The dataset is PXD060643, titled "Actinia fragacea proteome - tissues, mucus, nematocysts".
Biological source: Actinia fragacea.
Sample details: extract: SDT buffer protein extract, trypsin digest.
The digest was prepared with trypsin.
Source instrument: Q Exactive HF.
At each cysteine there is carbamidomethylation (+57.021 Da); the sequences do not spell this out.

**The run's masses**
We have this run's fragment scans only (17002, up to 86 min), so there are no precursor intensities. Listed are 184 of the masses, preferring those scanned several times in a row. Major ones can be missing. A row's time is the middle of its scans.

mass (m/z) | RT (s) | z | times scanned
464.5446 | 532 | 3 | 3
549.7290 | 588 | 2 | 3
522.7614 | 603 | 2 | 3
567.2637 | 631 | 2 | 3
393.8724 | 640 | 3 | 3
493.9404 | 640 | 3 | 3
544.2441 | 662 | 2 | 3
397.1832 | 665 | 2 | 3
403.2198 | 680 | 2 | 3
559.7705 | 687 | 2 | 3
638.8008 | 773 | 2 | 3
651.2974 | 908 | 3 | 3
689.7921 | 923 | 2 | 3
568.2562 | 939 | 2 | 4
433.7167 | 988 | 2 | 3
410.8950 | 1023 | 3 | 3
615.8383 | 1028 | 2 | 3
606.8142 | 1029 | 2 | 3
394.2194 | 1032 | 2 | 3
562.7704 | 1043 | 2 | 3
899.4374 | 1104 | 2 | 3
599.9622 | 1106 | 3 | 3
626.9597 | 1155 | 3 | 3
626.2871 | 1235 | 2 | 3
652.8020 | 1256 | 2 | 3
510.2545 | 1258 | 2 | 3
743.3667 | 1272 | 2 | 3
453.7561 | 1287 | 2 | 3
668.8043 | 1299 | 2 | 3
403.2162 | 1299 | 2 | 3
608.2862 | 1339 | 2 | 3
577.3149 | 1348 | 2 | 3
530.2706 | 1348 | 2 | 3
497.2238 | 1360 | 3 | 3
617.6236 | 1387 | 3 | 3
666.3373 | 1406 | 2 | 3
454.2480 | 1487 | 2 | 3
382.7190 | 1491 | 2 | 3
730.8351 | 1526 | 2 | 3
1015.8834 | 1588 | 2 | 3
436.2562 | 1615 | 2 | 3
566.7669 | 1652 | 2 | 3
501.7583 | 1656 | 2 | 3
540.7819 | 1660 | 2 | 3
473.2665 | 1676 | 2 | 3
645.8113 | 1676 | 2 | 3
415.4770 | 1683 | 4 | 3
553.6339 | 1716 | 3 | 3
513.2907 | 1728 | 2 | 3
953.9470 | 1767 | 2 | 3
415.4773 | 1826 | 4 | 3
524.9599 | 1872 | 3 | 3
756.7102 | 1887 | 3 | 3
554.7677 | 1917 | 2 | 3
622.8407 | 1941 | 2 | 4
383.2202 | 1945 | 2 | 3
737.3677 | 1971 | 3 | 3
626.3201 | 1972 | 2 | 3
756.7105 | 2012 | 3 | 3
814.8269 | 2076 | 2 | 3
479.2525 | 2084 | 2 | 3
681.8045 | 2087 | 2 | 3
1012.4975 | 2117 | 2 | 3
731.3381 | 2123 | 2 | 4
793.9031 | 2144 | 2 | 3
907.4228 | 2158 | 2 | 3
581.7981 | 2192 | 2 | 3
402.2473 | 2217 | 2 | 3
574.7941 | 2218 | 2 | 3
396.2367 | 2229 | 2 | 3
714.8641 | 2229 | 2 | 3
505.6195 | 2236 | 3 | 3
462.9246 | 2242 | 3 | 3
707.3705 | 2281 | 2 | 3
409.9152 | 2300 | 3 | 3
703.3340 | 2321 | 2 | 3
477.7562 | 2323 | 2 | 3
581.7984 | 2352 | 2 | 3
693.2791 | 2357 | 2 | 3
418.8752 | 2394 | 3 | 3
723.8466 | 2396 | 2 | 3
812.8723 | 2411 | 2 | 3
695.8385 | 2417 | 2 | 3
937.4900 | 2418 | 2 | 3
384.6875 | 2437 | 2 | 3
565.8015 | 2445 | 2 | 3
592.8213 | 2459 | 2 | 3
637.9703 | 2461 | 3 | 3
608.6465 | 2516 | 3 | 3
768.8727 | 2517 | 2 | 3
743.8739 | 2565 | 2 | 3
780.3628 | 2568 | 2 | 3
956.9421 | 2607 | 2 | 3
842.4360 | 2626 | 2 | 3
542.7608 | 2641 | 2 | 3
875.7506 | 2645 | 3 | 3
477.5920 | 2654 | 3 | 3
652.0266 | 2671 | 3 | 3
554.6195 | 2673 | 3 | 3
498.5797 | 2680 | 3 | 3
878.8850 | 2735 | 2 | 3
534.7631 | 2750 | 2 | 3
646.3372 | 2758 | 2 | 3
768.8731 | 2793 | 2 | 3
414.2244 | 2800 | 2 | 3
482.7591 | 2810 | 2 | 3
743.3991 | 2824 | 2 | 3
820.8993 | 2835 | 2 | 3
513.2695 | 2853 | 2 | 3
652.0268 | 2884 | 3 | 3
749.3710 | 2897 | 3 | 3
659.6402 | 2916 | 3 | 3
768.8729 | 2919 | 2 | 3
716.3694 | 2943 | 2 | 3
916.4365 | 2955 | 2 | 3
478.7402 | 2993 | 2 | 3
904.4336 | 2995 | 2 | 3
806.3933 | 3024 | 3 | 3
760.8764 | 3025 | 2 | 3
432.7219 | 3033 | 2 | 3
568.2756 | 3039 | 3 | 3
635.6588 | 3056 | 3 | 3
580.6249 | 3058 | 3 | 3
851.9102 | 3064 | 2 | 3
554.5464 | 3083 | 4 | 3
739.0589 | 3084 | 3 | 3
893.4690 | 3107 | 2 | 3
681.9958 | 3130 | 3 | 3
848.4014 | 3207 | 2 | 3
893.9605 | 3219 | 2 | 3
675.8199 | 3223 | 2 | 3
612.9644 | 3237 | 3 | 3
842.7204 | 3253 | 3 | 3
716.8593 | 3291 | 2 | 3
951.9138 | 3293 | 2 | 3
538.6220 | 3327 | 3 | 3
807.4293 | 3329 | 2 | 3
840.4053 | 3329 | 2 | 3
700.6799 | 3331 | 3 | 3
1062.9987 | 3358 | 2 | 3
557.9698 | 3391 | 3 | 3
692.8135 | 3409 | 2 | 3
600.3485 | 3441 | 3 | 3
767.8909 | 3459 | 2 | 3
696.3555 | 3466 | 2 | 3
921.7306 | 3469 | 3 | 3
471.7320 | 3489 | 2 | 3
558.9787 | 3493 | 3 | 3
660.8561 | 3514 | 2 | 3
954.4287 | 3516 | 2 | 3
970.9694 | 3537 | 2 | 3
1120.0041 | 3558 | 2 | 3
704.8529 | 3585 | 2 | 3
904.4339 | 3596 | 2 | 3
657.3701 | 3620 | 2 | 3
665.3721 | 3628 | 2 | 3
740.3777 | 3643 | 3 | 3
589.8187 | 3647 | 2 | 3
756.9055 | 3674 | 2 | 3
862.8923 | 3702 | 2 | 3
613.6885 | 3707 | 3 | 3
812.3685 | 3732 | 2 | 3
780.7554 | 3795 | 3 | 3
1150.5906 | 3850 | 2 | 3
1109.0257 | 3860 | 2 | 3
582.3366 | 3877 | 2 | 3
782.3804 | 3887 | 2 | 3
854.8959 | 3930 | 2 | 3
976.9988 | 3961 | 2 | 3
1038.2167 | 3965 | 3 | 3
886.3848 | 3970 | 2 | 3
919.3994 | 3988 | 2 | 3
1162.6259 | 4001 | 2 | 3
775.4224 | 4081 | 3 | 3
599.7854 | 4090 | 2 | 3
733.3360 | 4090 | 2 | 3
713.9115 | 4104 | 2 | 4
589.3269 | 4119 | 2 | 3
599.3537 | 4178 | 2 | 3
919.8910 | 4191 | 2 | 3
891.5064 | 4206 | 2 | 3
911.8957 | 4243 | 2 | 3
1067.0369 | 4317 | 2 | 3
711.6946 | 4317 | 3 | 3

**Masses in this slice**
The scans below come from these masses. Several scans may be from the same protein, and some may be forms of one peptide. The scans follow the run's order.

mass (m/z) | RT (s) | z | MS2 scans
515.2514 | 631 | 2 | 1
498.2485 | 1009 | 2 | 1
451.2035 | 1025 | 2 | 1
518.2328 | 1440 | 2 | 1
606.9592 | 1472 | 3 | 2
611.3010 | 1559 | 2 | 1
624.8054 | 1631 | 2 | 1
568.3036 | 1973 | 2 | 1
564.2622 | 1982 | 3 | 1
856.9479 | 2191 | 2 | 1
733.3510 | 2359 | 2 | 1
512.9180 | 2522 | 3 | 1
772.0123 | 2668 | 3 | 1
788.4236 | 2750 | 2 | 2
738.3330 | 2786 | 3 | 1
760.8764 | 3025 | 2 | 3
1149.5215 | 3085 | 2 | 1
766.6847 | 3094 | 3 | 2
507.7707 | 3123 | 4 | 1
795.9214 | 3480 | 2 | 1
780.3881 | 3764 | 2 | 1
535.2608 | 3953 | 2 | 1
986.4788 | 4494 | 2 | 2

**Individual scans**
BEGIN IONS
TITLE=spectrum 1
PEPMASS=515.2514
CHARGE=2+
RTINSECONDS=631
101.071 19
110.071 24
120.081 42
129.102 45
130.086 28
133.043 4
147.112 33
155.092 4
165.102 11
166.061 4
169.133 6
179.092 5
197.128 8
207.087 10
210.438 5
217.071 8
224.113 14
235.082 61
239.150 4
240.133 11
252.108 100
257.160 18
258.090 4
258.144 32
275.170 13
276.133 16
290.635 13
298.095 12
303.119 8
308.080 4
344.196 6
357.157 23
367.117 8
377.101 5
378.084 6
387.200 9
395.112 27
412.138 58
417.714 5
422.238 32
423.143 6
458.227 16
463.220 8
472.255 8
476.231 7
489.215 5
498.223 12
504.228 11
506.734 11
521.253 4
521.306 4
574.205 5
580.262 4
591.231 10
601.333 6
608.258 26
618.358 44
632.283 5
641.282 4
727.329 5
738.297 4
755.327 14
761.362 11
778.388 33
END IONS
Putative IDs:
1. NHCPVFQK - 0.99
Protein: Uncharacterized protein LOC116290938 (LOC116290938, A0A6P8HMQ5, Actinia tenebrosa)
Assigned peaks:
Imm-Q: 101.071
Imm-H: 110.071
Imm-F: 120.081
y1-H2O: 129.102
y1-NH3: 130.086
Imm-C(cam): 133.043
y1: 147.112
internal-PV-CO: 169.133
internal-PV: 197.128
a2: 224.113
b2-NH3: 235.082
b2: 252.108
y2-H2O: 257.160
internal-CP: 258.090
y2-NH3: 258.144
y2: 275.170
internal-FQ: 276.133
internal-HC: 298.095
internal-PVF: 344.196
internal-CPV: 357.157
b3-NH3: 395.112
b3: 412.138
y3: 422.238
y7²⁺: 458.227
internal-PVFQ: 472.255
internal-CPVF: 504.228
parent-NH3²⁺: 506.734
y4: 521.306
a5: 580.262
b5-NH3: 591.231
y5-NH3: 601.333
b5: 608.258
y5: 618.358
a6: 727.329
b6-NH3: 738.297
b6: 755.327
y6-NH3: 761.362
y6: 778.388

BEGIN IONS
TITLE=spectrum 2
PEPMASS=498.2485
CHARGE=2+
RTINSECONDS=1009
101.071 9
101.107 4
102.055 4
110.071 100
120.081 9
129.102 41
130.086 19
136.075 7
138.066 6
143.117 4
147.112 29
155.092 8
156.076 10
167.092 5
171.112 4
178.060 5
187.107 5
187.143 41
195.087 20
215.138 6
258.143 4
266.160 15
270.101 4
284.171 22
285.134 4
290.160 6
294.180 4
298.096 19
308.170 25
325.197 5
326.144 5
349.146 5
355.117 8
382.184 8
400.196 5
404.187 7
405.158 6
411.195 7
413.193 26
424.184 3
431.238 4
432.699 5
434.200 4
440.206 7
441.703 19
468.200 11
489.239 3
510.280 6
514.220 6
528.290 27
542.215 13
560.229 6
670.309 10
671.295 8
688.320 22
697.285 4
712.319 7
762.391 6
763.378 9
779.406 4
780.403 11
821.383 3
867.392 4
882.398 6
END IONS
Putative IDs:
1. LGHCPFHK - 0.99
Protein: Uncharacterized protein LOC116290938 (LOC116290938, A0A6P8HMQ5, Actinia tenebrosa)
Assigned peaks:
Imm-K: 101.107
Imm-H: 110.071
Imm-F: 120.081
y1-H2O: 129.102
y1-NH3: 130.086
a2: 143.117
y1: 147.112
internal-GH-CO: 167.092
b2: 171.112
internal-GH: 195.087
y2-H2O: 266.160
internal-HC-CO: 270.101
y2: 284.171
internal-FH: 285.134
b3-H2O: 290.160
internal-HC: 298.096
b3: 308.170
internal-GHC: 355.117
internal-PFH: 382.184
internal-CPF: 405.158
y6²⁺: 413.193
y3: 431.238
a4: 440.206
y7²⁺: 441.703
b4: 468.200
parent-H2O²⁺: 489.239
y4-H2O: 510.280
y4: 528.290
internal-HCPF: 542.215
y5-NH3: 671.295
y5: 688.320
b6: 712.319
y7: 882.398

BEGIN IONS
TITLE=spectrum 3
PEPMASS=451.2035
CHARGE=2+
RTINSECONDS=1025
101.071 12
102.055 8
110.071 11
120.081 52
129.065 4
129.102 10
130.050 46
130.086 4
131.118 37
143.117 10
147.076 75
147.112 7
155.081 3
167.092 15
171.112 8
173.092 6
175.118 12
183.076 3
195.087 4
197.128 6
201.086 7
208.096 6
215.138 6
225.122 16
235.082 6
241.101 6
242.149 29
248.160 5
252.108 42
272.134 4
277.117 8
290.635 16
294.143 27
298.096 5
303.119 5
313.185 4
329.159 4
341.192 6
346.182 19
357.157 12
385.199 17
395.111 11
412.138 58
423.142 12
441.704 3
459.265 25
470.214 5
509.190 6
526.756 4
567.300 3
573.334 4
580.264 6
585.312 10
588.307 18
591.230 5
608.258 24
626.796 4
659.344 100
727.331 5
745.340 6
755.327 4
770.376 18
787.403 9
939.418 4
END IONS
Compared with scan 1, the neutral mass is about 128.10 Da lighter. The peaks in common include scan 1's b2, b3, b5 and b6. Moved by the same mass: scan 1's y2 to 147.076 (y1 here), y3 to 294.143 (y2 here).
Putative IDs:
1. NHCPVFQ - 0.98
Protein: Uncharacterized protein LOC116290938 (LOC116290938, A0A6P8HMQ5, Actinia tenebrosa)
Assigned peaks:
Imm-Q: 101.071
Imm-H: 110.071
Imm-F: 120.081
y1-H2O: 129.065
y1-NH3: 130.050
y1: 147.076
internal-PV: 197.128
b2-NH3: 235.082
b2: 252.108
y2-NH3: 277.117
y2: 294.143
internal-HC: 298.096
internal-CPV: 357.157
b3-NH3: 395.111
b3: 412.138
b4: 509.190
a5: 580.264
b5-NH3: 591.230
b5: 608.258
a6: 727.331
b6: 755.327

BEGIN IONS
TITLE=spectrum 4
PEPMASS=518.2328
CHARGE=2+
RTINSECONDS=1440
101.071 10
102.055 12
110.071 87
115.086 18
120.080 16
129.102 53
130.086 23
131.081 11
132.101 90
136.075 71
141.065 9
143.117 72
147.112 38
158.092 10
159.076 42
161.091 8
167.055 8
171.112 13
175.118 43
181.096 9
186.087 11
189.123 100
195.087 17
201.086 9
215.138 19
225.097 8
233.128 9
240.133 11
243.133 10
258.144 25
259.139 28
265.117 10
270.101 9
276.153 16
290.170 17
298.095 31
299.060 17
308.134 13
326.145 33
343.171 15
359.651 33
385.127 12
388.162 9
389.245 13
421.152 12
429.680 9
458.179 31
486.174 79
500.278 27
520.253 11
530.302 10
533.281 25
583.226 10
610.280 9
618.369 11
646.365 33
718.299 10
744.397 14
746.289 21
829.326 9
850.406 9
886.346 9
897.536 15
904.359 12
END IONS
Putative IDs:
1. TSHCPYTGL - 0.99
Protein: Uncharacterized protein LOC116290938 (LOC116290938, A0A6P8HMQ5, Actinia tenebrosa)
Assigned peaks:
Imm-H: 110.071
y1: 132.101
Imm-Y: 136.075
a2: 161.091
y2-H2O: 171.112
y2: 189.123
y3: 290.170
b3-H2O: 308.134
b3: 326.145
internal-SHC: 385.127
internal-CPY: 421.152
a4: 458.179
b4: 486.174
b5: 583.226
a6: 718.299
b6: 746.289
b7-H2O: 829.326
b8-H2O: 886.346
b8: 904.359

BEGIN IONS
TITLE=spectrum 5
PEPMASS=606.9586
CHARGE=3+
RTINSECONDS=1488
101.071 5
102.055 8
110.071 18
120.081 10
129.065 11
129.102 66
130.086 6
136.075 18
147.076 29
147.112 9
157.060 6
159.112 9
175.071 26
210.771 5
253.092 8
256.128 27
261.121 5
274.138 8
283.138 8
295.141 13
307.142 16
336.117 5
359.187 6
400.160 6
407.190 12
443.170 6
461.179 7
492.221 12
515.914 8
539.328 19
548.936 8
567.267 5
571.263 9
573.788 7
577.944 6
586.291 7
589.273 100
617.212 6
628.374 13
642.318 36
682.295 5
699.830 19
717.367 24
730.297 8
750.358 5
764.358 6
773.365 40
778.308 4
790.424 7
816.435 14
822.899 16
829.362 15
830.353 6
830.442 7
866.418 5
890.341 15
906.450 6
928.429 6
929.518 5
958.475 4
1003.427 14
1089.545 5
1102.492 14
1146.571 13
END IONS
Putative IDs:
1. SSVFDHGCIVKPGQCK - 0.99
Protein: Uncharacterized protein LOC116290938 (LOC116290938, A0A6P8HMQ5, Actinia tenebrosa)
Assigned peaks:
Imm-Q: 101.071
Imm-H: 110.071
Imm-F: 120.081
y1-H2O: 129.102
y1-NH3: 130.086
a2: 147.076
y1: 147.112
b2-H2O: 157.060
b2: 175.071
internal-DH: 253.092
b3-H2O: 256.128
b3: 274.138
internal-PGQ: 283.138
y5²⁺: 295.141
y2: 307.142
y6²⁺: 359.187
internal-FDH: 400.160
internal-PGQC: 443.170
y4: 492.221
y13³⁺: 515.914
y14³⁺: 548.936
y10²⁺: 573.788
y15³⁺: 577.944
y5: 589.273
y11²⁺: 642.318
y12²⁺: 699.830
y6: 717.367
y13-H2O²⁺: 764.358
y13²⁺: 773.365
y7: 816.435
y14²⁺: 822.899
y15²⁺: 866.418
b8: 890.341
y8: 929.518
b9: 1003.427
y9: 1089.545
b10: 1102.492
y10: 1146.571

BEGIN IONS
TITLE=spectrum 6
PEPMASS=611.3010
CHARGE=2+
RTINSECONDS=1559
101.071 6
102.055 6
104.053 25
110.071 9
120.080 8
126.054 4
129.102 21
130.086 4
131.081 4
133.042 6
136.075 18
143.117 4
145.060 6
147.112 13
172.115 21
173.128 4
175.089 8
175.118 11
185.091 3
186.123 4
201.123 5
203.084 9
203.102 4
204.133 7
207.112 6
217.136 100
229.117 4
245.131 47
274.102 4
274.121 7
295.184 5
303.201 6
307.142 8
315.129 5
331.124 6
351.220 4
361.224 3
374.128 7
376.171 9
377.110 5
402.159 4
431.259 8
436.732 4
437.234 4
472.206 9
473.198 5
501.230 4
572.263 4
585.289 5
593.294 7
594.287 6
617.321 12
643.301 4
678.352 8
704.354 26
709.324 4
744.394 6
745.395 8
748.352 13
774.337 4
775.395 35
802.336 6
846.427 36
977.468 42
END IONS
Putative IDs:
1. MIMAASGEQVGK - 0.99
Protein: Uncharacterized protein LOC116290938 (LOC116290938, A0A6P8HMQ5, Actinia tenebrosa)
Assigned peaks:
Imm-Q: 101.071
Imm-E: 102.055
Imm-M: 104.053
y1-H2O: 129.102
y1-NH3: 130.086
internal-SG: 145.060
y1: 147.112
internal-MA-CO: 175.089
y2-H2O: 186.123
internal-MA: 203.084
y2: 204.133
a2: 217.136
b2: 245.131
internal-SGE: 274.102
internal-MAA: 274.121
y3: 303.201
internal-GEQ: 315.129
b3: 376.171
internal-SGEQ: 402.159
y4: 431.259
y6: 617.321
y7: 704.354
y8: 775.395
y9: 846.427
y10: 977.468

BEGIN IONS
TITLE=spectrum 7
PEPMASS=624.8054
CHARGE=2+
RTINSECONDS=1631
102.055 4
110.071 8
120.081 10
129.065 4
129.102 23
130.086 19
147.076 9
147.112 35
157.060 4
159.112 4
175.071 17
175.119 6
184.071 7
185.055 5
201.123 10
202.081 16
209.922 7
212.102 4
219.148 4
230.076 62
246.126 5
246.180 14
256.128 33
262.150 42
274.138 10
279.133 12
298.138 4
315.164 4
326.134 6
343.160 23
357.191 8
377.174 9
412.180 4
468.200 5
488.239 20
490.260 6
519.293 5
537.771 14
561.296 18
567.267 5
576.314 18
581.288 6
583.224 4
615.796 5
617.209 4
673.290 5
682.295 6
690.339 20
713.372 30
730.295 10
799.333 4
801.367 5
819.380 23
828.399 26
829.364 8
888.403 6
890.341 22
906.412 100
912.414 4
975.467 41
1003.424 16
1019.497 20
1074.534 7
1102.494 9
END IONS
Compared with scan 5, this peptide measures about 570.26 Da lighter. The peaks in common include that scan's b2, b3, b8, b9, b10 and y1. Shifted by that mass, divided by the ion's charge: that scan's y7 to 246.180 (y2 here), y9 to 519.293 (y4 here), y10 to 576.314 (y5 here), y11²⁺ to 357.191 (y6²⁺ here), y13²⁺ to 488.239 (y8²⁺ here).
Putative IDs:
1. SSVFDHGCIVK - 0.99
Protein: Uncharacterized protein LOC116290938 (LOC116290938, A0A6P8HMQ5, Actinia tenebrosa)
Assigned peaks:
Imm-H: 110.071
Imm-F: 120.081
y1-H2O: 129.102
y1-NH3: 130.086
a2: 147.076
y1: 147.112
b2-H2O: 157.060
b2: 175.071
y2: 246.180
b3-H2O: 256.128
b3: 274.138
y6²⁺: 357.191
internal-HGCI: 468.200
y8²⁺: 488.239
y4: 519.293
y9²⁺: 537.771
y5: 576.314
y10²⁺: 581.288
parent-H2O²⁺: 615.796
b6: 673.290
y6: 713.372
y7: 828.399
b8: 890.341
y8: 975.467
b9: 1003.424
y9: 1074.534
b10: 1102.494

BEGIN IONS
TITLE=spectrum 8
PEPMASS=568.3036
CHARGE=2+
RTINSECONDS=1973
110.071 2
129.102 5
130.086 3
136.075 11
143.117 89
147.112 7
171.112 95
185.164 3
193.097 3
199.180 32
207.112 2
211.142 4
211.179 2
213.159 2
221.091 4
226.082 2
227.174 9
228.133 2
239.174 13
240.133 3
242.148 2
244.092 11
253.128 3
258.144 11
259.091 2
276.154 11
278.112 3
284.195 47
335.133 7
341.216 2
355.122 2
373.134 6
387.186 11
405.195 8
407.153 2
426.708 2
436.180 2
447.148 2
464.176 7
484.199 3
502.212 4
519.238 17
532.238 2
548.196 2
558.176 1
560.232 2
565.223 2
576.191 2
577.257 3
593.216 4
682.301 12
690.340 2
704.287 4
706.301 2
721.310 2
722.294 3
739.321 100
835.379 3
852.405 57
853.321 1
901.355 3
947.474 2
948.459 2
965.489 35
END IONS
Putative IDs:
1. AVLLGYNEEK - 0.99
Protein: Uncharacterized protein LOC116290938 (LOC116290938, A0A6P8HMQ5, Actinia tenebrosa)
Assigned peaks:
y1-H2O: 129.102
y1-NH3: 130.086
Imm-Y: 136.075
a2: 143.117
y1: 147.112
b2: 171.112
internal-VL-CO: 185.164
internal-GY-CO: 193.097
internal-LL-CO: 199.180
internal-VL: 213.159
internal-GY: 221.091
internal-NE-H2O: 226.082
internal-LL: 227.174
internal-NE: 244.092
y2-H2O: 258.144
internal-EE: 259.091
y2: 276.154
internal-YN: 278.112
b3: 284.195
internal-GYN: 335.133
internal-NEE-H2O: 355.122
internal-NEE: 373.134
y3-H2O: 387.186
y3: 405.195
internal-YNE: 407.153
y7²⁺: 426.708
internal-GYNE: 464.176
y4-NH3: 502.212
y4: 519.238
y5: 682.301
y6-H2O: 721.310
y6-NH3: 722.294
y6: 739.321
y7-NH3: 835.379
y7: 852.405
y8-H2O: 947.474
y8-NH3: 948.459
y8: 965.489

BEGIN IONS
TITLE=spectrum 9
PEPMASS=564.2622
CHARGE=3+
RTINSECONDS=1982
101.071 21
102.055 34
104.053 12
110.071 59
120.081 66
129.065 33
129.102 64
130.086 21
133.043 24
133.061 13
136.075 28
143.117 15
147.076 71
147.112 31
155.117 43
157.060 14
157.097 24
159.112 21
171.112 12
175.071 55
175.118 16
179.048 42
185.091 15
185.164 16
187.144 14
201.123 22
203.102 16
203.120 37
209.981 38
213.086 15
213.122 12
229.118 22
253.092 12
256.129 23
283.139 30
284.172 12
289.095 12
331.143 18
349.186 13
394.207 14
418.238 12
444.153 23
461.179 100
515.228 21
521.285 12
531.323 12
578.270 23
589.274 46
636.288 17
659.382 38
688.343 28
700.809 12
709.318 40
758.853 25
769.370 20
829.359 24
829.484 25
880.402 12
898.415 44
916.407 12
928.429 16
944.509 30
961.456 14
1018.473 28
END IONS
Relative to scan 5, this peptide measures about 128.09 Da lighter. Shared peaks include scan 5's b2. Moved by the same mass: that scan's y2 to 179.048 (y1 here), y5 to 461.179 (y4 here), y6 to 589.274 (y5 here), y7 to 688.343 (y6 here), y9 to 961.456 (y8 here).
Putative IDs:
1. SSVFDHGCIVKPGQC - 0.99
Protein: Uncharacterized protein LOC116290938 (LOC116290938, A0A6P8HMQ5, Actinia tenebrosa)
Assigned peaks:
Imm-Q: 101.071
Imm-H: 110.071
Imm-F: 120.081
Imm-C(cam): 133.043
a2: 147.076
b2-H2O: 157.060
b2: 175.071
y1: 179.048
b3-H2O: 256.129
internal-PGQ: 283.139
y2-H2O: 289.095
internal-GCI: 331.143
y4-NH3: 444.153
y4: 461.179
y10²⁺: 578.270
y5: 589.274
y6: 688.343
y12-NH3²⁺: 700.809
y12²⁺: 709.318
y13²⁺: 758.853
y8: 961.456
y9: 1018.473

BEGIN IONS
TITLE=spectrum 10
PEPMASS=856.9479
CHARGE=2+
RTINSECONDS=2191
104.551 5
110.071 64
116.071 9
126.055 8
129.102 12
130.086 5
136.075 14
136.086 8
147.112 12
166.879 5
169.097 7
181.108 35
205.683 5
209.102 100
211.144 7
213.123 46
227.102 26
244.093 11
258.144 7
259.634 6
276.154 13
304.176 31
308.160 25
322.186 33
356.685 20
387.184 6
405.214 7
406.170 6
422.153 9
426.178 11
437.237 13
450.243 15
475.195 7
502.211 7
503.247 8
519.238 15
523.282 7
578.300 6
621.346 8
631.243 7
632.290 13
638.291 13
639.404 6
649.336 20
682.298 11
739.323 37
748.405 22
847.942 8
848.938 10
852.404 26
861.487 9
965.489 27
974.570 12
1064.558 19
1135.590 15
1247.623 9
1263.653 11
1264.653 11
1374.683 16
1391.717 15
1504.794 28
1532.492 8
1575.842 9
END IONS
Against scan 8, the neutral mass is about 577.29 Da heavier. The peaks in common include scan 8's y1, y2, y4, y5, y6, y7 and y8. Shifted by that mass: that scan's b2 to 748.405 (b7 here), b3 to 861.487 (b8 here).
Putative IDs:
1. HAIQQAVLLGYNEEK - 0.99
Protein: Uncharacterized protein LOC116290938 (LOC116290938, A0A6P8HMQ5, Actinia tenebrosa)
Assigned peaks:
Imm-H: 110.071
y1-H2O: 129.102
y1-NH3: 130.086
Imm-Y: 136.075
y1: 147.112
a2: 181.108
b2: 209.102
internal-NE: 244.093
y2-H2O: 258.144
y2: 276.154
b3-H2O: 304.176
b3: 322.186
y3-H2O: 387.184
b4: 450.243
y4-NH3: 502.211
y4: 519.238
b5: 578.300
a6: 621.346
b6: 649.336
y5: 682.298
y6: 739.323
b7: 748.405
parent-H2O²⁺: 847.942
y7: 852.404
b8: 861.487
y8: 965.489
b9: 974.570
y9: 1064.558
y10: 1135.590
y11: 1263.653
y11 isotope: 1264.653
y12-NH3: 1374.683
y12: 1391.717
y13: 1504.794
y14: 1575.842

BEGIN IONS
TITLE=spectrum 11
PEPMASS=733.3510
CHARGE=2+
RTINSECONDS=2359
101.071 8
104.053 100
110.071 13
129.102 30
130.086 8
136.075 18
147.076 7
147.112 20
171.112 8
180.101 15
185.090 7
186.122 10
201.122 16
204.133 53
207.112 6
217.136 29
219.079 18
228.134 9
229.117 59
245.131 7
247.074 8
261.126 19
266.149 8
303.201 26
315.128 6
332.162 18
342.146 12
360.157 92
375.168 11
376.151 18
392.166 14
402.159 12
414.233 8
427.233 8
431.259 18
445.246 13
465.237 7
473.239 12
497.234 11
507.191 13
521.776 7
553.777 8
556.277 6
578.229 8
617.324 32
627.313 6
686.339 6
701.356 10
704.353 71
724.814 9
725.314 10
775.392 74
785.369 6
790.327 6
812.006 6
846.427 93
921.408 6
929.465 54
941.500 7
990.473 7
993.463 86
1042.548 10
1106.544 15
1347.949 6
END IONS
Relative to scan 6, the neutral mass is about 244.10 Da heavier. The peaks in common include that scan's y1, y2, y3, y4, y6, y7, y8 and y9.
Putative IDs:
1. LDMIM[Oxidation]AASGEQVGK - 0.90
Protein: Uncharacterized protein LOC116290938 (LOC116290938, A0A6P8HMQ5, Actinia tenebrosa)
Assigned peaks:
Imm-Q: 101.071
Imm-M: 104.053
y1-H2O: 129.102
y1-NH3: 130.086
y1: 147.112
y2-H2O: 186.122
a2: 201.122
y2: 204.133
internal-MI-CO: 217.136
internal-M[Oxidation]A: 219.079
internal-QV: 228.134
b2: 229.117
internal-MI: 245.131
internal-DM: 247.074
internal-IM[Oxidation]: 261.126
y3: 303.201
internal-GEQ: 315.128
a3: 332.162
b3-H2O: 342.146
b3: 360.157
internal-MIM[Oxidation]: 392.166
internal-SGEQ: 402.159
y4-NH3: 414.233
y4: 431.259
a4: 445.246
y10-CH4SO²⁺: 465.237
b4: 473.239
y10²⁺: 497.234
internal-DMIM[Oxidation]: 507.191
y11-CH4SO²⁺: 521.776
y11²⁺: 553.777
b5-CH4SO: 556.277
y6: 617.324
b6-CH4SO: 627.313
y7-H2O: 686.339
parent-CH4SO²⁺: 701.356
y7: 704.353
y8: 775.392
y9: 846.427
y10-CH4SO: 929.465
y10: 993.463
y11-CH4SO: 1042.548
y11: 1106.544

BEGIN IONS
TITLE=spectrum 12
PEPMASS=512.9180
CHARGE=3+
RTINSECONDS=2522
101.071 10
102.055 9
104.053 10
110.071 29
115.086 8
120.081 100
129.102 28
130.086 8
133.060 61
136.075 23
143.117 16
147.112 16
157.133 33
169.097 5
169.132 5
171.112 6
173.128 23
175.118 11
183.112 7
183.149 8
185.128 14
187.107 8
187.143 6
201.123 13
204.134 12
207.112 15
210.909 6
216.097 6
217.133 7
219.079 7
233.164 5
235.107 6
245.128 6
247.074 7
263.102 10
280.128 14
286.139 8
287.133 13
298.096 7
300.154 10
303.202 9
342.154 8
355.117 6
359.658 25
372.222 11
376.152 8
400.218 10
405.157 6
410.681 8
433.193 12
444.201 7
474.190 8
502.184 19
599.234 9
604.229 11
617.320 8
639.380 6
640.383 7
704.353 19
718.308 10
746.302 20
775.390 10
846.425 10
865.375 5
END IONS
Compared with scan 11, this peptide measures about 71.04 Da heavier. The peaks in common include scan 11's y1, y2, y3, y6, y7, y8 and y9. Moved by the same mass: that scan's b2 to 300.154 (b3 here).
Putative IDs:
1. ALDMIM[Oxidation]AASGEQVGK - 0.65
2. ALDM[Oxidation]IMAASGEQVGK - 0.35
The fragments leave the site open.
Protein: Uncharacterized protein LOC116290938 (LOC116290938, A0A6P8HMQ5, Actinia tenebrosa)
Assigned peaks (best match):
Imm-Q: 101.071
Imm-E: 102.055
Imm-M: 104.053
y1-H2O: 129.102
y1-NH3: 130.086
y1: 147.112
a2: 157.133
b2: 185.128
y2-NH3: 187.107
y2: 204.134
b3: 300.154
y3: 303.202
y6: 617.320
y7: 704.353
y8: 775.390
y9: 846.425

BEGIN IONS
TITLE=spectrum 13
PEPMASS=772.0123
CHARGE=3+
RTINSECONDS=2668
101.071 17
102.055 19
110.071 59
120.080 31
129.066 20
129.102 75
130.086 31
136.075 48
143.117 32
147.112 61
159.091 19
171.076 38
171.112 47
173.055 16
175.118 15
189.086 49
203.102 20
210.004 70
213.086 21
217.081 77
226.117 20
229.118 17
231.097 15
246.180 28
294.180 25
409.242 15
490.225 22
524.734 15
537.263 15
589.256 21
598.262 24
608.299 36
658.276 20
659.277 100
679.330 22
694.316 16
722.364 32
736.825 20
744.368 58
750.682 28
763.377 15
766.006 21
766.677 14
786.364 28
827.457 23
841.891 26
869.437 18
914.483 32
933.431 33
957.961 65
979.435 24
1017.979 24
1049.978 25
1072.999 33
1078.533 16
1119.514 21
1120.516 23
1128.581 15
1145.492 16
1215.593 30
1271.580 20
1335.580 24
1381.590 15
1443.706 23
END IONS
Putative IDs:
1. TDGDDKPIHSEWFTM[Oxidation]EYVK - 0.90
Protein: Uncharacterized protein LOC116290938 (LOC116290938, A0A6P8HMQ5, Actinia tenebrosa)
Assigned peaks:
Imm-E: 102.055
Imm-H: 110.071
Imm-F: 120.080
y1-H2O: 129.102
y1-NH3: 130.086
Imm-Y: 136.075
y1: 147.112
Imm-W: 159.091
a2: 189.086
b2: 217.081
y2: 246.180
y3: 409.242
b9²⁺: 490.225
b10-H2O²⁺: 524.734
b11-H2O²⁺: 589.256
b11²⁺: 598.262
y6-CH4SO: 722.364
y11²⁺: 736.825
parent-CH4SO³⁺: 750.682
parent-H2O³⁺: 766.006
y6: 786.364
y13²⁺: 841.891
y7-CH4SO: 869.437
y7: 933.431
b9: 979.435
y8: 1119.514
y8 isotope: 1120.516
y10-CH4SO: 1271.580
y10: 1335.580
b12: 1381.590

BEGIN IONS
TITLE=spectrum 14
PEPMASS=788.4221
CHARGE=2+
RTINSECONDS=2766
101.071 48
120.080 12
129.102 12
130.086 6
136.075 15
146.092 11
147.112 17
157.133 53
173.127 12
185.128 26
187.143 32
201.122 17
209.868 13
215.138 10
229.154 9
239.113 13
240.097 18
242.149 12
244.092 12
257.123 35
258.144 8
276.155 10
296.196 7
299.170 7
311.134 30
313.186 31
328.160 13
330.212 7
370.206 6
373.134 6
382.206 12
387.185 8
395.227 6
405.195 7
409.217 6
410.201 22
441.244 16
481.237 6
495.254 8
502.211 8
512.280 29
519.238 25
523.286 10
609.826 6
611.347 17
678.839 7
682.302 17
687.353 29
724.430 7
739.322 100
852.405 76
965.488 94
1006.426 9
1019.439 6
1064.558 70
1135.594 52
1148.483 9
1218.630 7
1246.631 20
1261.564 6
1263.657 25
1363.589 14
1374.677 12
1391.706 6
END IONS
Compared with scan 10, the neutral mass is about 137.05 Da lighter. The peaks in common include that scan's y5, y6, y7, y8, y9, y10, y11 and y12. Moved by the same mass: that scan's b3 to 185.128 (b2 here), b4 to 313.186 (b3 here), b5 to 441.244 (b4 here), b6 to 512.280 (b5 here), b7 to 611.347 (b6 here).
Putative IDs:
1. AIQQAVLLGYNEEK - 0.99
Protein: Uncharacterized protein LOC116290938 (LOC116290938, A0A6P8HMQ5, Actinia tenebrosa)
Assigned peaks:
Imm-Q: 101.071
y1-H2O: 129.102
y1-NH3: 130.086
Imm-Y: 136.075
y1: 147.112
a2: 157.133
b2: 185.128
internal-IQ: 242.149
internal-NE: 244.092
internal-QQ: 257.123
y2-H2O: 258.144
y2: 276.155
internal-QAV: 299.170
b3: 313.186
internal-QQA: 328.160
internal-IQQ: 370.206
internal-NEE: 373.134
y3-H2O: 387.185
y3: 405.195
b4: 441.244
b5-NH3: 495.254
y4-NH3: 502.211
b5: 512.280
y4: 519.238
b6: 611.347
y5: 682.302
y12-H2O²⁺: 687.353
b7: 724.430
y6: 739.322
y7: 852.405
y8: 965.488
y9: 1064.558
y10: 1135.594
y11-NH3: 1246.631
y11: 1263.657
y12-NH3: 1374.677
y12: 1391.706

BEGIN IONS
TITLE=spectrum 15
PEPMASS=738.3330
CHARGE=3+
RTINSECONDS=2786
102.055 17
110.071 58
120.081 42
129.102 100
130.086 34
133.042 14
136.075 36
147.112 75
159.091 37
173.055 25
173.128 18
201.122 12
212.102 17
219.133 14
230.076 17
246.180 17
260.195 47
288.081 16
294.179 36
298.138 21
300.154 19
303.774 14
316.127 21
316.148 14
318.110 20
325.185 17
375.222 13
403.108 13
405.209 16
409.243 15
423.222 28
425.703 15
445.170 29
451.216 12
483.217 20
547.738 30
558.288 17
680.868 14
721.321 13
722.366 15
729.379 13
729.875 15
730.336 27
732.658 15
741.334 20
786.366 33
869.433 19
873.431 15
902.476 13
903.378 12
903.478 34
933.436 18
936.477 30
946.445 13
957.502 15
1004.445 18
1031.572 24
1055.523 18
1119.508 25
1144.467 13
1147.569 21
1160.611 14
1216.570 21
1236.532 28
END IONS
Against scan 13, the neutral mass is about 101.04 Da lighter. Shared peaks include scan 13's y1, y2, y3, y6, y7 and y8. Moved by the same mass, divided by the ion's charge: scan 13's b11²⁺ to 547.738 (b10²⁺ here).
Putative IDs:
1. DGDDKPIHSEWFTM[Oxidation]EYVK - 0.99
Protein: Uncharacterized protein LOC116290938 (LOC116290938, A0A6P8HMQ5, Actinia tenebrosa)
Assigned peaks:
Imm-E: 102.055
Imm-H: 110.071
Imm-F: 120.081
y1-H2O: 129.102
y1-NH3: 130.086
Imm-Y: 136.075
y1: 147.112
Imm-W: 159.091
b2: 173.055
y2: 246.180
b3: 288.081
b4: 403.108
y3: 409.243
b9²⁺: 483.217
b10²⁺: 547.738
y6-CH4SO: 722.366
parent-NH3³⁺: 732.658
b7: 741.334
y6: 786.366
y7-CH4SO: 869.433
y7: 933.436
y8: 1119.508

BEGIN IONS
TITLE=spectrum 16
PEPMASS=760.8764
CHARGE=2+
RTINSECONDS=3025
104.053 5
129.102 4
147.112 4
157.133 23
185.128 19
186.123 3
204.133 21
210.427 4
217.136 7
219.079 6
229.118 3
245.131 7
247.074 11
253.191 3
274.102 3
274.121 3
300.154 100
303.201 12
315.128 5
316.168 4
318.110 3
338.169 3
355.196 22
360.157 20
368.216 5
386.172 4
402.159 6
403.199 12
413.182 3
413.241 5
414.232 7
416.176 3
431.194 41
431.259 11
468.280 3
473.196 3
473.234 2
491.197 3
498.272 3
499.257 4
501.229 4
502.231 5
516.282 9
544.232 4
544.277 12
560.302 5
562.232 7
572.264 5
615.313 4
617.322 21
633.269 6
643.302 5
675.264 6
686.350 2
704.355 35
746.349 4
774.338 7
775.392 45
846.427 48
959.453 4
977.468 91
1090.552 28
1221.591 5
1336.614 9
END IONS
Relative to scan 6, this peptide measures about 299.15 Da heavier. Shared peaks include that scan's y2, y3, y4, y6, y7, y8, y9 and y10. Shifted by that mass: that scan's b2 to 544.277 (b5 here).
Putative IDs:
1. ALDMIMAASGEQVGK - 0.99
Protein: Uncharacterized protein LOC116290938 (LOC116290938, A0A6P8HMQ5, Actinia tenebrosa)
Assigned peaks:
Imm-M: 104.053
y1-H2O: 129.102
y1: 147.112
a2: 157.133
b2: 185.128
y2-H2O: 186.123
y2: 204.133
internal-MI-CO: 217.136
internal-DM-CO: 219.079
internal-LD: 229.118
internal-MI: 245.131
internal-DM: 247.074
internal-SGE: 274.102
internal-MAA: 274.121
b3: 300.154
y3: 303.201
internal-GEQ: 315.128
internal-IMA: 316.168
internal-LDM: 360.157
internal-SGEQ: 402.159
a4: 403.199
b4-H2O: 413.182
y4-NH3: 414.232
b4: 431.194
y4: 431.259
internal-DMIM: 491.197
a5: 516.282
b5: 544.277
y5: 560.302
y6: 617.322
y7-H2O: 686.350
y7: 704.355
b7: 746.349
y8: 775.392
y9: 846.427
y10-H2O: 959.453
y10: 977.468
y11: 1090.552
y12: 1221.591
y13: 1336.614

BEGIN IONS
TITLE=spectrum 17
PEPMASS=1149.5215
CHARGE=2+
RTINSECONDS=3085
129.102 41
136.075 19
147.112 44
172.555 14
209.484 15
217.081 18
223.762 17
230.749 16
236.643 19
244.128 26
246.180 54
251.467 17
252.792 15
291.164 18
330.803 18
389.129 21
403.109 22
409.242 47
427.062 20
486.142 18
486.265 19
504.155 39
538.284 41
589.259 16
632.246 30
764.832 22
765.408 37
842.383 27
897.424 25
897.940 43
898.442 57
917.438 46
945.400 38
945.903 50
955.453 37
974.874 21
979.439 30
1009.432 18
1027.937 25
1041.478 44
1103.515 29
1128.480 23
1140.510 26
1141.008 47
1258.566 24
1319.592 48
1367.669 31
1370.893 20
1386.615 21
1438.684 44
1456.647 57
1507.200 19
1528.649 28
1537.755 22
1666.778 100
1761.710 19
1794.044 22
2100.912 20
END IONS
Against scan 13, this peptide measures about 15.99 Da lighter. Shared peaks include scan 13's b2, b9, y1, y2 and y3. Shifted by that mass: scan 13's y7 to 917.438, y8 to 1103.515, y10 to 1319.592.
Putative IDs:
1. TDGDDKPIHSEWFTMEYVK - 0.99
Protein: Uncharacterized protein LOC116290938 (LOC116290938, A0A6P8HMQ5, Actinia tenebrosa)
Assigned peaks:
y1-H2O: 129.102
Imm-Y: 136.075
y1: 147.112
b2: 217.081
internal-DK: 244.128
y2: 246.180
b4: 389.129
internal-DGDD: 403.109
y3: 409.242
b5-H2O: 486.142
b5: 504.155
y4: 538.284
b11-H2O²⁺: 589.259
b6: 632.246
b13²⁺: 764.832
b8: 842.383
y14²⁺: 897.940
y14²⁺ isotope: 898.442
y7: 917.438
b16²⁺: 945.400
b16²⁺ isotope: 945.903
y15²⁺: 955.453
b9: 979.439
y17²⁺: 1041.478
y8: 1103.515
parent-H2O²⁺: 1140.510
parent-NH3²⁺: 1141.008
y10: 1319.592
y11: 1456.647
b13: 1528.649
y13: 1666.778

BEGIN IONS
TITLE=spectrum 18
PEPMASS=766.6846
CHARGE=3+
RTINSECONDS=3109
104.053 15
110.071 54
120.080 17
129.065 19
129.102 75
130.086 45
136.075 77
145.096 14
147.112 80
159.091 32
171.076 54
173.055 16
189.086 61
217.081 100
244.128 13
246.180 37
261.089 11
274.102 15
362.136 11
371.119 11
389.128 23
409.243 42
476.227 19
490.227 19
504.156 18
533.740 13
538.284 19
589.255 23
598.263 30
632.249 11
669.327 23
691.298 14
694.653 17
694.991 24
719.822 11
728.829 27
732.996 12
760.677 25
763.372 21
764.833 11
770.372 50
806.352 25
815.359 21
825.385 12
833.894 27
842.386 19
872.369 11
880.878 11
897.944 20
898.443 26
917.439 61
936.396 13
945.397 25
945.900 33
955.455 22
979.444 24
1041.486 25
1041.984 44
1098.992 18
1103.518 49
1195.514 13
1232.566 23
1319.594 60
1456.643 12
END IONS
Same neutral mass as scan 17, at another charge and at about the same time. The peaks in common include scan 17's y4, y7, y8, y10, y11, y14²⁺, y15²⁺ and y17²⁺.
Putative IDs:
1. TDGDDKPIHSEWFTMEYVK - 0.99
Protein: Uncharacterized protein LOC116290938 (LOC116290938, A0A6P8HMQ5, Actinia tenebrosa)
Assigned peaks:
Imm-M: 104.053
Imm-H: 110.071
Imm-F: 120.080
y1-H2O: 129.102
y1-NH3: 130.086
Imm-Y: 136.075
y1: 147.112
Imm-W: 159.091
internal-DG: 173.055
a2: 189.086
b2: 217.081
internal-DK: 244.128
y2: 246.180
internal-ME: 261.089
b3: 274.102
internal-TME: 362.136
b4-H2O: 371.119
b4: 389.128
y3: 409.243
b9²⁺: 490.227
b5: 504.156
b10²⁺: 533.740
y4: 538.284
b11-H2O²⁺: 589.255
b11²⁺: 598.263
b6: 632.249
y5: 669.327
b12²⁺: 691.298
y17³⁺: 694.653
y17³⁺ isotope: 694.991
y11-H2O²⁺: 719.822
y11²⁺: 728.829
y18³⁺: 732.996
parent-H2O³⁺: 760.677
b13²⁺: 764.833
y6: 770.372
b14-H2O²⁺: 806.352
b14²⁺: 815.359
y13-NH3²⁺: 825.385
y13²⁺: 833.894
b8: 842.386
b15-NH3²⁺: 872.369
b15²⁺: 880.878
y14²⁺: 897.944
y14²⁺ isotope: 898.443
y7: 917.439
b16-H2O²⁺: 936.396
b16²⁺: 945.397
b16²⁺ isotope: 945.900
y15²⁺: 955.455
b9: 979.444
y17²⁺: 1041.486
y17²⁺ isotope: 1041.984
y18²⁺: 1098.992
y8: 1103.518
b11: 1195.514
y9: 1232.566
y10: 1319.594
y11: 1456.643

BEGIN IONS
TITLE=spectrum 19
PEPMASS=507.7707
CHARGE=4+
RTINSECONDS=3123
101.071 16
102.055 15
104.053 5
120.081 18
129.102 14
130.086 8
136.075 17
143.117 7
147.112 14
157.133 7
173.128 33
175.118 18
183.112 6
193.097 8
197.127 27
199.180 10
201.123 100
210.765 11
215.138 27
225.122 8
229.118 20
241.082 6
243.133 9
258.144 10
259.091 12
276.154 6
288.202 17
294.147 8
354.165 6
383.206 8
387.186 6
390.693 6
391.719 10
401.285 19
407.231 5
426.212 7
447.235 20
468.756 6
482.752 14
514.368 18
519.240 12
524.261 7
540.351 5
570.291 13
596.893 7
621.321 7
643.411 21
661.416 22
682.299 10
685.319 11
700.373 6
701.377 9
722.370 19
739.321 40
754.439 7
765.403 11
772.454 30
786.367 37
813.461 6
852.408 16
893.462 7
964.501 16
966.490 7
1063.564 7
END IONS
Compared with scan 10, the neutral mass is about 315.17 Da heavier. The peaks in common include that scan's y1, y2, y4, y5, y6 and y7. Moved by the same mass: that scan's b4 to 765.403 (b7 here), b5 to 893.462 (b8 here), b6 to 964.501 (b9 here), b7 to 1063.564 (b10 here).
Putative IDs:
1. IMAHAIQQAVLLGYNEEK - 0.99
Protein: Uncharacterized protein LOC116290938 (LOC116290938, A0A6P8HMQ5, Actinia tenebrosa)
Assigned peaks:
Imm-Q: 101.071
Imm-E: 102.055
Imm-M: 104.053
y1-H2O: 129.102
y1-NH3: 130.086
Imm-Y: 136.075
y1: 147.112
y2-H2O: 258.144
y2: 276.154
b7²⁺: 383.206
y3-H2O: 387.186
b8²⁺: 447.235
b9²⁺: 482.752
y4: 519.240
b5: 524.261
y5: 682.299
y6: 739.321
b7: 765.403
y7: 852.408
b8: 893.462
b9: 964.501
b10: 1063.564

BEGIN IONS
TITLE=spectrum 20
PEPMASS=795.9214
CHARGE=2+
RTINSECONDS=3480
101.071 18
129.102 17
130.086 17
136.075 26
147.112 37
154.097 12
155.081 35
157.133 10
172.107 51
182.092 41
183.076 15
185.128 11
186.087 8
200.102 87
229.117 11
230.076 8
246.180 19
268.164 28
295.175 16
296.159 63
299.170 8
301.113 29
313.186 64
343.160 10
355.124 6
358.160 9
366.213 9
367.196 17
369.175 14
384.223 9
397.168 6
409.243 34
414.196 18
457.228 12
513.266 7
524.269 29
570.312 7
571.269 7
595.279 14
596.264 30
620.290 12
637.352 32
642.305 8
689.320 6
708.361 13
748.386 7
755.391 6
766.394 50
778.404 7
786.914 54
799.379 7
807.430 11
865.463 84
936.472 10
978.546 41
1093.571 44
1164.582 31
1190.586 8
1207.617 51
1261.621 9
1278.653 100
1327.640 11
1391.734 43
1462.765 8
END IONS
Putative IDs:
1. QAIANDIVELDYVK - 0.99
Protein: a variant or close relative of Uncharacterized protein LOC116290938 (LOC116290938, A0A6P8HMQ5, Actinia tenebrosa)
Assigned peaks:
a1: 101.071
y1-H2O: 129.102
y1-NH3: 130.086
Imm-Y: 136.075
y1: 147.112
internal-AI-CO: 157.133
a2: 172.107
b2-H2O: 182.092
b2-NH3: 183.076
internal-AI: 185.128
internal-AN: 186.087
b2: 200.102
internal-DI: 229.117
internal-ND: 230.076
y2: 246.180
b3-H2O: 295.175
b3-NH3: 296.159
internal-IAN: 299.170
internal-AND: 301.113
b3: 313.186
internal-NDI: 343.160
internal-ELD: 358.160
b4-H2O: 366.213
b4-NH3: 367.196
b4: 384.223
y3: 409.243
internal-IAND: 414.196
internal-DIVE: 457.228
y4: 524.269
b6-H2O: 595.279
b6-NH3: 596.264
y5: 637.352
b7-H2O: 708.361
y6-H2O: 748.386
y6: 766.394
parent-H2O²⁺: 786.914
b8-H2O: 807.430
y7: 865.463
b9-H2O: 936.472
y8: 978.546
y9: 1093.571
b11-H2O: 1164.582
y10-NH3: 1190.586
y10: 1207.617
y11-NH3: 1261.621
y11: 1278.653
b12-H2O: 1327.640
y12: 1391.734
y13: 1462.765

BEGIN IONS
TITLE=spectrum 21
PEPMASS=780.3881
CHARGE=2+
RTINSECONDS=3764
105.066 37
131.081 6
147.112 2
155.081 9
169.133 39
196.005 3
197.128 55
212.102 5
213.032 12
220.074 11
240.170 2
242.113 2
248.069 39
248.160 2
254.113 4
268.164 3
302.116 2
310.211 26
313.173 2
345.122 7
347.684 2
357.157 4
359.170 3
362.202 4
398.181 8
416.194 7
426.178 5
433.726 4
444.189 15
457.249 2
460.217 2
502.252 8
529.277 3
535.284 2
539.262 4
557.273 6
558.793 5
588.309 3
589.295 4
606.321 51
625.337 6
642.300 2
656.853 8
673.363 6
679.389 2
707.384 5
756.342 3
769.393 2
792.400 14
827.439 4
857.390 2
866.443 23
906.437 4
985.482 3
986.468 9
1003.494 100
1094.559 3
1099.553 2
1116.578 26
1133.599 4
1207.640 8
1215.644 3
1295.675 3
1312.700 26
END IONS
Putative IDs:
1. SCPVLPNWPFNTK - 0.99
Protein: Uncharacterized protein LOC116290938 (LOC116290938, A0A6P8HMQ5, Actinia tenebrosa)
Assigned peaks:
y1: 147.112
internal-PV-CO: 169.133
internal-PV: 197.128
internal-PN: 212.102
a2: 220.074
b2: 248.069
y2: 248.160
internal-PVL: 310.211
b3: 345.122
internal-CPV: 357.157
internal-PFN: 359.170
y3: 362.202
internal-PNW: 398.181
a4: 416.194
b4-H2O: 426.178
b4: 444.189
internal-PFNT: 460.217
y8²⁺: 502.252
a5: 529.277
b5-H2O: 539.262
b5: 557.273
y9²⁺: 558.793
y5-H2O: 588.309
y5-NH3: 589.295
y5: 606.321
internal-PNWPF: 642.300
y11²⁺: 656.853
internal-PVLPNW: 707.384
internal-PNWPFN: 756.342
y6: 792.400
y7: 906.437
y8-H2O: 985.482
y8-NH3: 986.468
y8: 1003.494
y9-NH3: 1099.553
y9: 1116.578
y10: 1215.644
y11-NH3: 1295.675
y11: 1312.700

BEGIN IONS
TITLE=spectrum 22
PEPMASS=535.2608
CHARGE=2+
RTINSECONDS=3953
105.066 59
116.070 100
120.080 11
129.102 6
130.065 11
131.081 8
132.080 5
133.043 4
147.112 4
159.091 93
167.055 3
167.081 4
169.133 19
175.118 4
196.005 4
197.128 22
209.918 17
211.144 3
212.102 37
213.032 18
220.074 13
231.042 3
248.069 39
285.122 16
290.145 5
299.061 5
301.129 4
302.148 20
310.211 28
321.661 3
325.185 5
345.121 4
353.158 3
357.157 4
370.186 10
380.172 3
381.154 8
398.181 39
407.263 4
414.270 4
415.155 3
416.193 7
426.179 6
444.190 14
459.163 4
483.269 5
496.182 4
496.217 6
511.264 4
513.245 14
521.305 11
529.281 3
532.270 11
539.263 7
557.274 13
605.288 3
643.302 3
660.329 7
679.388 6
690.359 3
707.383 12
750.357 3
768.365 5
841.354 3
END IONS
Against scan 21, this peptide measures about 490.25 Da lighter. Recurring here: scan 21's b2, b3, b4 and b5. Moved by the same mass: that scan's y5 to 116.070 (y1 here), y6 to 302.148 (y2 here), y7 to 416.193 (y3 here), y8 to 513.245 (y4 here).
Putative IDs:
1. SCPVLPNWP - 0.99
Protein: Uncharacterized protein LOC116290938 (LOC116290938, A0A6P8HMQ5, Actinia tenebrosa)
Assigned peaks:
y1: 116.070
Imm-C(cam): 133.043
Imm-W: 159.091
internal-PV-CO: 169.133
internal-PV: 197.128
internal-LP: 211.144
internal-PN: 212.102
a2: 220.074
b2: 248.069
internal-NW: 301.129
y2: 302.148
internal-PVL: 310.211
internal-LPN: 325.185
b3: 345.121
internal-CPV: 357.157
y3-H2O: 398.181
internal-PVLP: 407.263
y3: 416.193
b4-H2O: 426.179
b4: 444.190
y4-NH3: 496.217
internal-LPNW: 511.264
y4: 513.245
internal-PVLPN: 521.305
a5: 529.281
b5-H2O: 539.263
b5: 557.274
internal-PVLPNW: 707.383
b7-H2O: 750.357
b7: 768.365

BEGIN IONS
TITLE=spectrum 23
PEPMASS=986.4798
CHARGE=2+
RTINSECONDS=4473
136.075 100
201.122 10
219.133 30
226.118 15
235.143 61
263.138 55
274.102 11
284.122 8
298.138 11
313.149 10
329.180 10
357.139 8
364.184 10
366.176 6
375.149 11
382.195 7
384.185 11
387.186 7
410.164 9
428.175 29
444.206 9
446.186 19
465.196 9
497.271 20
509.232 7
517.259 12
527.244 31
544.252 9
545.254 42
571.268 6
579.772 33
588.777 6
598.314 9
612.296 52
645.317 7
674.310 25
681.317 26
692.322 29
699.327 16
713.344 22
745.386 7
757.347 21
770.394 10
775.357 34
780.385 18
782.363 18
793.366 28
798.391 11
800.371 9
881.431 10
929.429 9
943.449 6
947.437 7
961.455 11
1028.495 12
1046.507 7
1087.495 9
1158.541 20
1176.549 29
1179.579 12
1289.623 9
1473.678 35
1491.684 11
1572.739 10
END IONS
Putative IDs:
1. TDGTAVFTPQSAIDSVYVT - 0.99
Protein: Uncharacterized protein LOC116290938 (LOC116290938, A0A6P8HMQ5, Actinia tenebrosa)
Assigned peaks:
Imm-Y: 136.075
y2-H2O: 201.122
y2: 219.133
internal-PQ: 226.118
internal-VY-CO: 235.143
internal-VY: 263.138
b3: 274.102
internal-PQS: 313.149
internal-GTAV: 329.180
b4-H2O: 357.139
y3-H2O: 364.184
b4: 375.149
y3: 382.195
internal-PQSA: 384.185
internal-SAID: 387.186
b5-H2O: 428.175
b5: 446.186
internal-DSVY: 465.196
internal-PQSAI: 497.271
a6: 517.259
b6-H2O: 527.244
b6: 545.254
internal-PQSAID: 612.296
b7-H2O: 674.310
b7: 692.322
b8-H2O: 775.357
b8: 793.366
b11-H2O: 1087.495
b12-H2O: 1158.541
b12: 1176.549
y11: 1179.579
b13: 1289.623
b15-H2O: 1473.678
b15: 1491.684
b16-H2O: 1572.739

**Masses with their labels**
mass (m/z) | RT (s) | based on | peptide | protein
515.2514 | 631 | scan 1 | NHCPVFQK | Uncharacterized protein LOC116290938 (A0A6P8HMQ5)
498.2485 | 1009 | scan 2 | LGHCPFHK | Uncharacterized protein LOC116290938 (A0A6P8HMQ5)
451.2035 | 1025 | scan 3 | NHCPVFQ | Uncharacterized protein LOC116290938 (A0A6P8HMQ5)
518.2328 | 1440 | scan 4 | TSHCPYTGL | Uncharacterized protein LOC116290938 (A0A6P8HMQ5)
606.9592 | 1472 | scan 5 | SSVFDHGCIVKPGQCK | Uncharacterized protein LOC116290938 (A0A6P8HMQ5)
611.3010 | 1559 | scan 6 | MIMAASGEQVGK | Uncharacterized protein LOC116290938 (A0A6P8HMQ5)
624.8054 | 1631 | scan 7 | SSVFDHGCIVK | Uncharacterized protein LOC116290938 (A0A6P8HMQ5)
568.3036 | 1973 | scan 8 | AVLLGYNEEK | Uncharacterized protein LOC116290938 (A0A6P8HMQ5)
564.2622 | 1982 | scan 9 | SSVFDHGCIVKPGQC | Uncharacterized protein LOC116290938 (A0A6P8HMQ5)
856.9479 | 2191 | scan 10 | HAIQQAVLLGYNEEK | Uncharacterized protein LOC116290938 (A0A6P8HMQ5)
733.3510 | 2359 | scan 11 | LDMIM[Oxidation]AASGEQVGK | Uncharacterized protein LOC116290938 (A0A6P8HMQ5)
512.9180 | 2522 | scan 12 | ALDMIM[Oxidation]AASGEQVGK (site uncertain) | Uncharacterized protein LOC116290938 (A0A6P8HMQ5)
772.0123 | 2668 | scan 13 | TDGDDKPIHSEWFTM[Oxidation]EYVK | Uncharacterized protein LOC116290938 (A0A6P8HMQ5)
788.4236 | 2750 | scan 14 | AIQQAVLLGYNEEK | Uncharacterized protein LOC116290938 (A0A6P8HMQ5)
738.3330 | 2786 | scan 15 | DGDDKPIHSEWFTM[Oxidation]EYVK | Uncharacterized protein LOC116290938 (A0A6P8HMQ5)
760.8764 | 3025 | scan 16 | ALDMIMAASGEQVGK | Uncharacterized protein LOC116290938 (A0A6P8HMQ5)
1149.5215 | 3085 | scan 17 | TDGDDKPIHSEWFTMEYVK | Uncharacterized protein LOC116290938 (A0A6P8HMQ5)
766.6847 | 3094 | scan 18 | TDGDDKPIHSEWFTMEYVK | Uncharacterized protein LOC116290938 (A0A6P8HMQ5)
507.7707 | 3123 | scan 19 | IMAHAIQQAVLLGYNEEK | Uncharacterized protein LOC116290938 (A0A6P8HMQ5)
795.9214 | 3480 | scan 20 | QAIANDIVELDYVK | a variant or close relative of Uncharacterized protein LOC116290938 (A0A6P8HMQ5)
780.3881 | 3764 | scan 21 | SCPVLPNWPFNTK | Uncharacterized protein LOC116290938 (A0A6P8HMQ5)
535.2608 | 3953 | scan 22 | SCPVLPNWP | Uncharacterized protein LOC116290938 (A0A6P8HMQ5)
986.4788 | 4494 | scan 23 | TDGTAVFTPQSAIDSVYVT | Uncharacterized protein LOC116290938 (A0A6P8HMQ5)

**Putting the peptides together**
- Scans 1, 2, 3, 4, 5, 6, 7, 8, 9, 10, 11, 12, 13, 14, 15, 16, 17, 18, 19, 20, 21, 22 and 23: 20 peptides of Uncharacterized protein LOC116290938 (LOC116290938, A0A6P8HMQ5, Actinia tenebrosa) or of its close relatives.